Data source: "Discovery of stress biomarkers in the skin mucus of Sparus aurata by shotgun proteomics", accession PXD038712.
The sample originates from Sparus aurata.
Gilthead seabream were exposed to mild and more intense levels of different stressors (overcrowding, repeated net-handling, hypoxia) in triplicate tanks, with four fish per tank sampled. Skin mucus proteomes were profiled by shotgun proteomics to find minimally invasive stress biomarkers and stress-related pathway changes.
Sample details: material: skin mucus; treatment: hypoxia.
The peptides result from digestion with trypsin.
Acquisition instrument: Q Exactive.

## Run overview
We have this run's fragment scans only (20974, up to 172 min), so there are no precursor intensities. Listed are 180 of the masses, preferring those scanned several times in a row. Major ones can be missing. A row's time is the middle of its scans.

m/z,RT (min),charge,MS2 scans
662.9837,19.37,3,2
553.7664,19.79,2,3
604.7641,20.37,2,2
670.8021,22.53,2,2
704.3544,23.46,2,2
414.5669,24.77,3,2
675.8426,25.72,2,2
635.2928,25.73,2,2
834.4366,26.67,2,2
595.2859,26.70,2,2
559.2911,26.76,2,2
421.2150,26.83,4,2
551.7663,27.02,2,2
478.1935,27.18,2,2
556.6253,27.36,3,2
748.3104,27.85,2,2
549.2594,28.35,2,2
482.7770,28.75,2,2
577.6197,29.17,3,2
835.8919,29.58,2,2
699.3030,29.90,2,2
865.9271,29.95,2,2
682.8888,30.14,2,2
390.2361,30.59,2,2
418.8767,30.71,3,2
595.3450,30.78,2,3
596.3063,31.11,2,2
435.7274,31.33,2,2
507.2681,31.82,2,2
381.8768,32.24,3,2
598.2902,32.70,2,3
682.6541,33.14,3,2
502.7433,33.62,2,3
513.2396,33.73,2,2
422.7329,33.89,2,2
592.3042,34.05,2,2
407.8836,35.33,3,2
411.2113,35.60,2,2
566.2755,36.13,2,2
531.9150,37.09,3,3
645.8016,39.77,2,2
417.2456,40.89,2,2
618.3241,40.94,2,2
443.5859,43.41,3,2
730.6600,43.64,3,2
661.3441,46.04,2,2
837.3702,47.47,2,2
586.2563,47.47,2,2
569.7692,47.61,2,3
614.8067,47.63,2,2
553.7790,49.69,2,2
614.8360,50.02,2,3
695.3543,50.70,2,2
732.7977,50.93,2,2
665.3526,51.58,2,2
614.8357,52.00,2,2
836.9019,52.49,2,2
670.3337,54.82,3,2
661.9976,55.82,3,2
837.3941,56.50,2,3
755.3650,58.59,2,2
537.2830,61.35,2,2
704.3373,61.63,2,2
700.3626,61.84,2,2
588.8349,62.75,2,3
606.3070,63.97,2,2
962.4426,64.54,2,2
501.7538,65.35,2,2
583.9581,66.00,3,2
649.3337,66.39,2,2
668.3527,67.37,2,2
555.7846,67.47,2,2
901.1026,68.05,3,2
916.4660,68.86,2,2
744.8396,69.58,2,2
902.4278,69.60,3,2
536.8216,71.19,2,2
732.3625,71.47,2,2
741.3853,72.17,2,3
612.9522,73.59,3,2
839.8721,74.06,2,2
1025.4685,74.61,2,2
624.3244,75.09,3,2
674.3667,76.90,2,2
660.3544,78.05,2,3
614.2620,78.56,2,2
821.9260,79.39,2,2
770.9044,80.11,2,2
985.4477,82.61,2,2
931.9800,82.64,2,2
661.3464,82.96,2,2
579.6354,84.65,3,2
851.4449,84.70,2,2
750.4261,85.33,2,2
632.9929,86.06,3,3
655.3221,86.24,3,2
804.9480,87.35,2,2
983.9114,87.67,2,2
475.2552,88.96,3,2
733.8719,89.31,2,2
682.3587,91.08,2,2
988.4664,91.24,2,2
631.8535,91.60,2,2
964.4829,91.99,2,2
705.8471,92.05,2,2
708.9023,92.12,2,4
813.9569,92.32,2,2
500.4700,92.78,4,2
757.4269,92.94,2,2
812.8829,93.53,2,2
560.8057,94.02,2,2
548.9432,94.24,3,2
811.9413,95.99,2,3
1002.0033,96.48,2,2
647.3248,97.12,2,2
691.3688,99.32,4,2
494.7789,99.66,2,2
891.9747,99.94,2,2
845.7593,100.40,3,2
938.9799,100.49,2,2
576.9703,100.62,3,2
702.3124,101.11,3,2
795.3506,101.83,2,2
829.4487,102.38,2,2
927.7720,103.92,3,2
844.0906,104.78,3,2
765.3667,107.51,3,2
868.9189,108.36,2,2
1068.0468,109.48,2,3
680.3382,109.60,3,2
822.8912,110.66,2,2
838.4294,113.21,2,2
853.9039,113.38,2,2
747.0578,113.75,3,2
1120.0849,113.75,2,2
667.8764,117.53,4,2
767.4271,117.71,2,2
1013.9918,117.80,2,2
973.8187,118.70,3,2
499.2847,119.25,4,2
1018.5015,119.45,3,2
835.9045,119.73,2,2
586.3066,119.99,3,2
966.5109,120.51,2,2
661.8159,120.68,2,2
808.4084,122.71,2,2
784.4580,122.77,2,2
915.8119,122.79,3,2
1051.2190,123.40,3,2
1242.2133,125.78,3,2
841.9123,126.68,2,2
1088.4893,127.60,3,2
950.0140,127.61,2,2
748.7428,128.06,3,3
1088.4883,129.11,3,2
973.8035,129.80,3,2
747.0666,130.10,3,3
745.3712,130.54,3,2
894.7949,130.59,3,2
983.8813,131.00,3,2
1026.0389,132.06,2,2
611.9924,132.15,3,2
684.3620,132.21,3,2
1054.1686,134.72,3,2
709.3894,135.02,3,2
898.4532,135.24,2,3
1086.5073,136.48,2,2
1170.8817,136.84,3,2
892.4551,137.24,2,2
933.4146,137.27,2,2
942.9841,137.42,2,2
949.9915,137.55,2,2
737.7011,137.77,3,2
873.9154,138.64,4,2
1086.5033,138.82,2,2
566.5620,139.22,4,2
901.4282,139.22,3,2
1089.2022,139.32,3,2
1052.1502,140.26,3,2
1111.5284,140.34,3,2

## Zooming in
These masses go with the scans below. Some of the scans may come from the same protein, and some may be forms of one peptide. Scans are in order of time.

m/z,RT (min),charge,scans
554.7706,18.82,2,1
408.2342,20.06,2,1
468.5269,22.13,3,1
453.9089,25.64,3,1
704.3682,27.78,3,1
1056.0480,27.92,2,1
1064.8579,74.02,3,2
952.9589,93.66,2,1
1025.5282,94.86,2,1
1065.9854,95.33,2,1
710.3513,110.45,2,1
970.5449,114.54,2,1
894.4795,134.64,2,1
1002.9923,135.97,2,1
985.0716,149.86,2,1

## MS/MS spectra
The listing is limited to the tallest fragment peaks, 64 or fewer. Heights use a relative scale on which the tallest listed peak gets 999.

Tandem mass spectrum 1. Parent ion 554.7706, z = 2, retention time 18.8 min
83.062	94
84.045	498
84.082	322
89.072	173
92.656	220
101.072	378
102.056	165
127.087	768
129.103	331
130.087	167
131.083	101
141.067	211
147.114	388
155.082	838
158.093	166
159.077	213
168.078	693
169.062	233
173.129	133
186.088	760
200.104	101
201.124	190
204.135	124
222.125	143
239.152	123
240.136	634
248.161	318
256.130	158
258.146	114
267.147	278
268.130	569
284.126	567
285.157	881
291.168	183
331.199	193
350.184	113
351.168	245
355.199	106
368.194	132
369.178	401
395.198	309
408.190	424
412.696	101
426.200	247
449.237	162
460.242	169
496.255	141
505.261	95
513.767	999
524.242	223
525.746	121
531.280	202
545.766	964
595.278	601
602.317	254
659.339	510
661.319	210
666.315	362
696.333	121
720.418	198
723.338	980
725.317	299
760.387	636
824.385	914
Labelled peaks: 84.045 -> imm E-H2O, 84.082 -> imm K-NH3, 101.072 -> a1, 102.056 -> imm E, 129.103 -> y1-H2O, 130.087 -> y1-NH3, 131.083 -> int. TG-CO, 141.067 -> int. TG-H2O, 147.114 -> y1, 158.093 -> a2, 159.077 -> int. TG, 168.078 -> b2-H2O, 169.062 -> b2-NH3, 173.129 -> int. VT-CO, 186.088 -> b2, 200.104 -> int. GAA, 201.124 -> int. VT, 240.136 -> int. GVT-H2O, 248.161 -> y2, 258.146 -> int. GVT, 267.147 -> b3-H2O, 268.130 -> b3-NH3, 285.157 -> b3, 331.199 -> y3-CH4SO, 368.194 -> b4-H2O, 369.178 -> b4-NH3, 395.198 -> y3, 412.696 -> y8++, 426.200 -> b5-NH3, 460.242 -> y4-CH4SO, 496.255 -> b6-H2O, 524.242 -> y4, 531.280 -> y5-CH4SO, 545.766 -> precursor-H2O++, 595.278 -> y5, 602.317 -> y6-CH4SO, 659.339 -> y7-CH4SO, 666.315 -> y6, 696.333 -> b8-H2O, 723.338 -> y7, 760.387 -> y8-CH4SO, 824.385 -> y8
Ranking:
  QGVTGAAEM(ox)TK (confidence 0.99)
Source protein: Alpha-synuclein-like (LOC115593266, A0A671VE22)
Another precursor seems to contribute: GPEVEM(ox)SASGK (2+), giving 155.082 -> b2, 204.135 -> y2, 284.126 -> b3, 291.168 -> y3, 449.237 -> y5, 725.317 -> y7

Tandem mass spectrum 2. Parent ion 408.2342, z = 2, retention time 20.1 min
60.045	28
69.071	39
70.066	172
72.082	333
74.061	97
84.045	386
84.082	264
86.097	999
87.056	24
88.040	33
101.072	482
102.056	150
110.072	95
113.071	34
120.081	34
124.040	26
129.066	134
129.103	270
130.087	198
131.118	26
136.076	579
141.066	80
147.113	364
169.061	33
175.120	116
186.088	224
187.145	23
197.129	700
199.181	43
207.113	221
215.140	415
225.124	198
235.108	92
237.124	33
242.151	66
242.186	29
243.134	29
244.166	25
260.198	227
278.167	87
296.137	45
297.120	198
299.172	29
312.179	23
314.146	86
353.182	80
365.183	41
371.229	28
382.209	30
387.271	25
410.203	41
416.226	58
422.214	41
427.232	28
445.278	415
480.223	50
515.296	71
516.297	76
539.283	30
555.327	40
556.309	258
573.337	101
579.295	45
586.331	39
Labelled peaks: no ion series assigned
Ranking: no confident match

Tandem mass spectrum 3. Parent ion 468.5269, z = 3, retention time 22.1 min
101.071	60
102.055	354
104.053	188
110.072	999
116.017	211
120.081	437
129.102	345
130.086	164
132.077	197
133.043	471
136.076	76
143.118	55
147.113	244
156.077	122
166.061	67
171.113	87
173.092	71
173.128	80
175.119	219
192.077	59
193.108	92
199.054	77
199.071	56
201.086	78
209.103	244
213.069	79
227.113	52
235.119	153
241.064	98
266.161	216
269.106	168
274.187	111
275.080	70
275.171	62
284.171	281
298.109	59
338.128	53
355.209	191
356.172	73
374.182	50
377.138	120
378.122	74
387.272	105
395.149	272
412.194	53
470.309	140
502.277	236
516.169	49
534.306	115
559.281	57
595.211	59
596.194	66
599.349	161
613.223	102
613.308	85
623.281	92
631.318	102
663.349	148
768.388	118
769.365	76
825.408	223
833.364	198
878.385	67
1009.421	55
Labelled peaks: 102.055 -> imm E, 104.053 -> imm M, 110.072 -> imm H, 120.081 -> imm F, 129.102 -> y1-H2O, 130.086 -> y1-NH3, 133.043 -> a1, 147.113 -> y1, 209.103 -> int. AH, 235.119 -> int. PH, 266.161 -> y2-H2O, 269.106 -> int. HM, 284.171 -> y2, 298.109 -> b5-H2O++, 355.209 -> y3, 356.172 -> int. FAH, 377.138 -> b3-H2O, 378.122 -> b6-H2O++, 395.149 -> b3, 502.277 -> y4, 516.169 -> int. HMSC(cam), 595.211 -> b5-H2O, 613.223 -> b5, 613.308 -> y5-H2O, 631.318 -> y5, 878.385 -> y7, 1009.421 -> y8
Ranking:
  C(cam)PHMSC(cam)EFAHK (confidence 0.99)
Source protein: Fetuin B (LOC115591718, A0A671VS13)

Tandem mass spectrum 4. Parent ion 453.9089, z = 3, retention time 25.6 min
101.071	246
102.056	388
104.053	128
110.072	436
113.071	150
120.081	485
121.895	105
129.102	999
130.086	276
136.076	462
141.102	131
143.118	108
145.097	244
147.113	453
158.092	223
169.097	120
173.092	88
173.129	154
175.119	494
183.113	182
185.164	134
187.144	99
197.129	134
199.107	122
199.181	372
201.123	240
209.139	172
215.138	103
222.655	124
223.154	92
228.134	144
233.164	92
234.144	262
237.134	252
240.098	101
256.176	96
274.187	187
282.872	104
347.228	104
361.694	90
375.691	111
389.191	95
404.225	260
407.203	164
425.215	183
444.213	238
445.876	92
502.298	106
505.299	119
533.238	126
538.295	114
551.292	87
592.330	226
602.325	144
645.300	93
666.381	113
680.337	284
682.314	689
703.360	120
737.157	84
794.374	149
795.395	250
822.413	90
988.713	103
Labelled peaks: 102.056 -> imm E, 110.072 -> imm H, 129.102 -> y1-H2O, 130.086 -> y1-NH3, 147.113 -> y1, 201.123 -> y4-NH3++, 209.139 -> a2, 234.144 -> y2, 237.134 -> b2, 347.228 -> y3, 375.691 -> b7-H2O++, 407.203 -> b4-H2O, 425.215 -> b4, 505.299 -> y5, 538.295 -> b5, 592.330 -> y6, 703.360 -> y7-H2O, 822.413 -> y8
Ranking:
  HVSTLTESSALSK (confidence 0.99)
Source protein: E3 UFM1-protein ligase 1 (UFL1, A0A671U920)

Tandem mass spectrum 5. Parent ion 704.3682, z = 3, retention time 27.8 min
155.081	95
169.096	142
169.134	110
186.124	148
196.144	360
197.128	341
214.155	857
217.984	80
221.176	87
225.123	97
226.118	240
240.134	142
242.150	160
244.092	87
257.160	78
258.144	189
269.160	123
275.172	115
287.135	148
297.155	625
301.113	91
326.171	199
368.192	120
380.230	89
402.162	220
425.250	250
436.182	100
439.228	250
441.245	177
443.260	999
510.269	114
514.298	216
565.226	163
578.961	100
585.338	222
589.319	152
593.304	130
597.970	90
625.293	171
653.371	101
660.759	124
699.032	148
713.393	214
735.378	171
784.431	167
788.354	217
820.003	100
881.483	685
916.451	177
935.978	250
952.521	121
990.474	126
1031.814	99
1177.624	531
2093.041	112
Labelled peaks: 155.081 -> int. PG, 169.096 -> int. AP, 214.155 -> a2, 225.123 -> b2-NH3, 226.118 -> int. PGA, 240.134 -> int. AAP, 242.150 -> b2, 244.092 -> int. QD, 257.160 -> y2-H2O, 258.144 -> y2-NH3, 275.172 -> y2, 287.135 -> int. TGQ, 297.155 -> int. PAQ, 301.113 -> int. GQD, 326.171 -> b3-NH3, 368.192 -> int. APAQ, 402.162 -> int. TGQD, 425.250 -> y4-H2O, 439.228 -> int. PAQAA, 441.245 -> y9++, 443.260 -> y4, 510.269 -> b5-H2O, 514.298 -> y5, 585.338 -> y6, 589.319 -> y13++, 625.293 -> b6-H2O, 653.371 -> y14++, 713.393 -> y7, 784.431 -> y8, 788.354 -> b7-H2O, 881.483 -> y9, 916.451 -> b8-H2O, 952.521 -> y10, 1177.624 -> y13
Ranking:
  QITGQDYKPGAAPAQAAPAQK (confidence 0.99)
Source protein: Bifunctional glutamate/proline--tRNA ligase (EPRS1, A0A671YUF6)

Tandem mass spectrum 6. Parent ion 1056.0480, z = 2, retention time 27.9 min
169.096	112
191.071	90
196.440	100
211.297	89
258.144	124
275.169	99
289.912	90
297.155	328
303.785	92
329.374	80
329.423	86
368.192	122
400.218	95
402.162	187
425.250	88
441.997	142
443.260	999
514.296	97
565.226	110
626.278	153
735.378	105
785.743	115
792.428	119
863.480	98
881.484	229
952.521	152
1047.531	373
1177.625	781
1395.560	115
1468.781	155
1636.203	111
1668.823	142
Same neutral mass as scan 5, in a different charge state and at about the same time. Shared peaks include that scan's y2, y4, y5, y9, y10 and y13.
Labelled peaks: 169.096 -> int. AP, 258.144 -> y2-NH3, 275.169 -> y2, 297.155 -> int. PAQ, 368.192 -> int. APAQ, 400.218 -> b4, 402.162 -> int. TGQD, 425.250 -> y4-H2O, 443.260 -> y4, 514.296 -> y5, 626.278 -> b6-NH3, 881.484 -> y9, 952.521 -> y10, 1047.531 -> precursor-NH3++, 1177.625 -> y13, 1468.781 -> y15, 1668.823 -> b17
Ranking:
  QITGQDYKPGAAPAQAAPAQK (confidence 0.90)
Source protein: Bifunctional glutamate/proline--tRNA ligase (EPRS1, A0A671YUF6)

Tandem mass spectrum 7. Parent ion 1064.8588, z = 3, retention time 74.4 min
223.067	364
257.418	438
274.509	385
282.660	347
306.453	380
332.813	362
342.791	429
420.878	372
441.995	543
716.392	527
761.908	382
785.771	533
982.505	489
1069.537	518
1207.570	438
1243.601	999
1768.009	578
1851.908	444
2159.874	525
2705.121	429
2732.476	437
Labelled peaks: no ion series assigned
Ranking: none found

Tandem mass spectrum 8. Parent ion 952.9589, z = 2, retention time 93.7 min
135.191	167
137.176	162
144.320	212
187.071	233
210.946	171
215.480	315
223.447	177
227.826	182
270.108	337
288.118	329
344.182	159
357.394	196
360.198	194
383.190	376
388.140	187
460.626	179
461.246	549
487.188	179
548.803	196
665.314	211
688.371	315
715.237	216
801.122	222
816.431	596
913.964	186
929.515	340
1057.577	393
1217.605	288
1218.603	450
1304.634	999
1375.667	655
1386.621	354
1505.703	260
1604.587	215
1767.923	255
Labelled peaks: 187.071 -> b2, 270.108 -> b3-H2O, 288.118 -> b3, 344.182 -> int. TLE, 360.198 -> y3, 383.190 -> b4-H2O, 461.246 -> y4, 688.371 -> y6, 816.431 -> y7, 929.515 -> y8, 1057.577 -> y10, 1217.605 -> y11, 1304.634 -> y12, 1375.667 -> y13
Ranking:
  DATLEASC(cam)GALQNLTANR (confidence 0.99)
Source protein: Plakophilin 1 (PKP1, A0A671YI06)

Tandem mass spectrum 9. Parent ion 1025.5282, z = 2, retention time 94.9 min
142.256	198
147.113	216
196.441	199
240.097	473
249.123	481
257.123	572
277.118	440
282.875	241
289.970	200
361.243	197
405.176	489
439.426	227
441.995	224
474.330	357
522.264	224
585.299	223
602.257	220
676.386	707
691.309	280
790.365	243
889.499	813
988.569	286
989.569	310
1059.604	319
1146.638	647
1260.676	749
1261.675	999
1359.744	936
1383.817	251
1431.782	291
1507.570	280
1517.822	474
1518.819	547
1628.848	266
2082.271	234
Labelled peaks: 147.113 -> y1, 249.123 -> a2, 257.123 -> int. QQ, 277.118 -> b2, 361.243 -> y3, 405.176 -> b3, 474.330 -> y4, 602.257 -> b5-H2O, 676.386 -> y6, 691.309 -> b6, 790.365 -> b7, 889.499 -> y8, 988.569 -> y9, 989.569 -> y9 iso1, 1059.604 -> y10, 1146.638 -> y11, 1260.676 -> y12, 1261.675 -> y12 iso1, 1359.744 -> y13, 1517.822 -> y15, 1518.819 -> y15 iso1, 1628.848 -> y16-NH3
Ranking:
  FEQQSAVNSAVNVSDLTLK (confidence 0.99)
Source protein: Plakophilin 1 (PKP1, A0A671YI06)

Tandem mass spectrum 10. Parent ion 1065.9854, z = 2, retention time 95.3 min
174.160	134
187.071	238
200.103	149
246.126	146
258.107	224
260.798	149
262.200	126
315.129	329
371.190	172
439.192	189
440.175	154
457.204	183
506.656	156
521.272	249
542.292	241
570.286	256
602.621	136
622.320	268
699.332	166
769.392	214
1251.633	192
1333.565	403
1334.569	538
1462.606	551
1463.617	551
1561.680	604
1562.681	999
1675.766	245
Labelled peaks: 187.071 -> int. GE, 200.103 -> b3, 258.107 -> int. EQ, 315.129 -> int. GEQ, 371.190 -> int. EQI, 439.192 -> b5-H2O, 440.175 -> b5-NH3, 457.204 -> b5, 521.272 -> y4, 542.292 -> a6, 570.286 -> b6, 622.320 -> y5, 769.392 -> y6, 1333.565 -> y11, 1334.569 -> y11 iso1, 1462.606 -> y12, 1463.617 -> y12 iso1, 1561.680 -> y13, 1562.681 -> y13 iso1
Ranking:
  AAGEQIVEGDNDYFTC(cam)ITK (confidence 0.90)
Source protein: DnaJ homolog subfamily C member 2 (DNAJC2, A0A671YCL6)

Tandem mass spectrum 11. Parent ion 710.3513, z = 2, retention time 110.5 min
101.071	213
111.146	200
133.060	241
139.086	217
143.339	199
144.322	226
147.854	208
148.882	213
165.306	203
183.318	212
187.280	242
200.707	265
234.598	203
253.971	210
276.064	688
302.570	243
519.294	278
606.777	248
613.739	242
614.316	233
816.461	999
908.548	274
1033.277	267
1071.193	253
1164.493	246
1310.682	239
Labelled peaks: 101.071 -> imm Q, 276.064 -> b2, 519.294 -> y5, 816.461 -> y8
Ranking:
  DC(cam)SQLPSIMGALK (confidence 0.90)
Source protein: Inositol polyphosphate-1-phosphatase (INPP1, A0A671U2H8)

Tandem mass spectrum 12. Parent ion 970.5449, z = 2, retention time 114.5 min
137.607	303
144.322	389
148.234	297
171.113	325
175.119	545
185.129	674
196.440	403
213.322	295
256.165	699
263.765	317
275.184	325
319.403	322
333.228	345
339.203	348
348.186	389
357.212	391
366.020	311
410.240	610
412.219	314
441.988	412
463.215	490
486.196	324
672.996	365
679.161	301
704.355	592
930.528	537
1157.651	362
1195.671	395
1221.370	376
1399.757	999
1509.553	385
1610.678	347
Labelled peaks: 185.129 -> b2, 256.165 -> b3, 348.186 -> y3, 357.212 -> int. AATI, 410.240 -> b5-H2O, 463.215 -> y4, 704.355 -> y6, 930.528 -> y8, 1157.651 -> y10, 1399.757 -> y13
Ranking:
  IAAATIGNANILLQIDNSK (confidence 0.85)
  other (confidence 0.15)
Source protein: Keratin 15 (krt94, A0A671TYG4) (or a close relative)

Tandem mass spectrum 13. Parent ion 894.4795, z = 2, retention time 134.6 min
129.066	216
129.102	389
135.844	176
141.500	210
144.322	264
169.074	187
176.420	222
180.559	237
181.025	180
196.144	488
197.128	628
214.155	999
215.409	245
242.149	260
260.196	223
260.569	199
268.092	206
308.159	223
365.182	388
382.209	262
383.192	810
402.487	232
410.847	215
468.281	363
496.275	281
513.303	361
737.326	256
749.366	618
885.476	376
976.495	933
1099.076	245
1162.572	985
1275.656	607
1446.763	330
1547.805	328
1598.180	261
Labelled peaks: 129.102 -> y1-H2O, 214.155 -> a2, 242.149 -> b2, 260.196 -> y2, 382.209 -> b4-H2O, 383.192 -> b4-NH3, 496.275 -> b5-NH3, 513.303 -> b5, 749.366 -> y7, 885.476 -> precursor-H2O++, 976.495 -> y9, 1162.572 -> y10, 1275.656 -> y11
Ranking:
  QITGLLWNLSSADELK (confidence 0.90)
Source protein: Plakophilin 1 (PKP1, A0A671YI06)

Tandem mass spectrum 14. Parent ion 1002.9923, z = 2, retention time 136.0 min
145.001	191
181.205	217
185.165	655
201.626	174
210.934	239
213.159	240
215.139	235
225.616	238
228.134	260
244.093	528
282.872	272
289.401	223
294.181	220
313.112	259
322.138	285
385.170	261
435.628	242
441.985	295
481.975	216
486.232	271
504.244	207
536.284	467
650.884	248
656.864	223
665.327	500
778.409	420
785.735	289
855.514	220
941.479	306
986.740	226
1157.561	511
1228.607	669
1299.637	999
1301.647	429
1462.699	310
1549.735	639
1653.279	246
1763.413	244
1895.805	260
Labelled peaks: 185.165 -> a2, 213.159 -> b2, 228.134 -> int. LN, 244.093 -> int. NE, 294.181 -> y2, 322.138 -> int. SYA, 536.284 -> y4, 665.327 -> y5, 778.409 -> y6, 941.479 -> y7, 1157.561 -> y9, 1228.607 -> y10, 1299.637 -> y11, 1462.699 -> y12, 1549.735 -> y13
Ranking:
  VLNESYAACLYLENQFK (confidence 0.99)
Source protein: a variant or close relative of Glutathione S-transferase rho (LOC115579343, A0A671U158)

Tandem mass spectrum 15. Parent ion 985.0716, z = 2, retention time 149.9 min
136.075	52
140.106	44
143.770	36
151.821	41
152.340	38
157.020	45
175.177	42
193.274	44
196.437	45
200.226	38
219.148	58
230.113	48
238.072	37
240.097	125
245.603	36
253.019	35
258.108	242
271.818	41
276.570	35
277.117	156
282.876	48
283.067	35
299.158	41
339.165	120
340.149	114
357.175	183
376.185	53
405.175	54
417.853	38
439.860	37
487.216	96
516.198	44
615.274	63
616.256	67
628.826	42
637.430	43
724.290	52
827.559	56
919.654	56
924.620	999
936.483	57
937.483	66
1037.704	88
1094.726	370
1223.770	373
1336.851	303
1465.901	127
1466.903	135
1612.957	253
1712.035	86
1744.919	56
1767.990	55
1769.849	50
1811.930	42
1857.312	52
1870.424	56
Labelled peaks: 230.113 -> a2, 240.097 -> b2-H2O, 258.108 -> b2, 277.117 -> int. FE, 339.165 -> b3-H2O, 340.149 -> b3-NH3, 357.175 -> b3, 376.185 -> int. EVF, 487.216 -> b4-NH3, 615.274 -> b5-H2O, 616.256 -> b5-NH3, 637.430 -> int. PILVTL, 827.559 -> y7, 924.620 -> y8, 1037.704 -> y9, 1094.726 -> y10, 1223.770 -> y11, 1336.851 -> y12, 1465.901 -> y13, 1466.903 -> y13 iso1, 1612.957 -> y14, 1712.035 -> y15
Ranking:
  QEVFELEGIPILVTLLR (confidence 0.99)
Source protein: Plakophilin 1 (PKP1, A0A671YI06)

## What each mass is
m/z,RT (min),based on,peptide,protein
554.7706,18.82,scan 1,QGVTGAAEM(ox)TK,Alpha-synuclein-like (A0A671VE22)
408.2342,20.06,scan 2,not assigned,-
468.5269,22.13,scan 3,C(cam)PHMSC(cam)EFAHK,Fetuin B (A0A671VS13)
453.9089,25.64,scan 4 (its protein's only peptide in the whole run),HVSTLTESSALSK,UFL1 (rests on one peptide)
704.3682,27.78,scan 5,QITGQDYKPGAAPAQAAPAQK,EPRS1
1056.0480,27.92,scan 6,QITGQDYKPGAAPAQAAPAQK,EPRS1
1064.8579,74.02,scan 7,not assigned,-
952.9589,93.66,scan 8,DATLEASC(cam)GALQNLTANR,PKP1
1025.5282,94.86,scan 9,FEQQSAVNSAVNVSDLTLK,PKP1
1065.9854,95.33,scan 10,AAGEQIVEGDNDYFTC(cam)ITK,DNAJC2
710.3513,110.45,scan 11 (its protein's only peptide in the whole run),DC(cam)SQLPSIMGALK,INPP1 (rests on one peptide)
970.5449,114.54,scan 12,IAAATIGNANILLQIDNSK,krt94 (or a close relative)
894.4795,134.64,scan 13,QITGLLWNLSSADELK,PKP1
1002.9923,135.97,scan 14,VLNESYAACLYLENQFK,a variant or close relative of Glutathione S-transferase rho (A0A671U158)
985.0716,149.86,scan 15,QEVFELEGIPILVTLLR,PKP1

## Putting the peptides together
- Scans 8, 9, 13 and 15: 4 peptides of Plakophilin 1 (PKP1, A0A671YI06). These scans cover residues 231-249, 282-298, 350-365 and 543-560 of its 727 residues.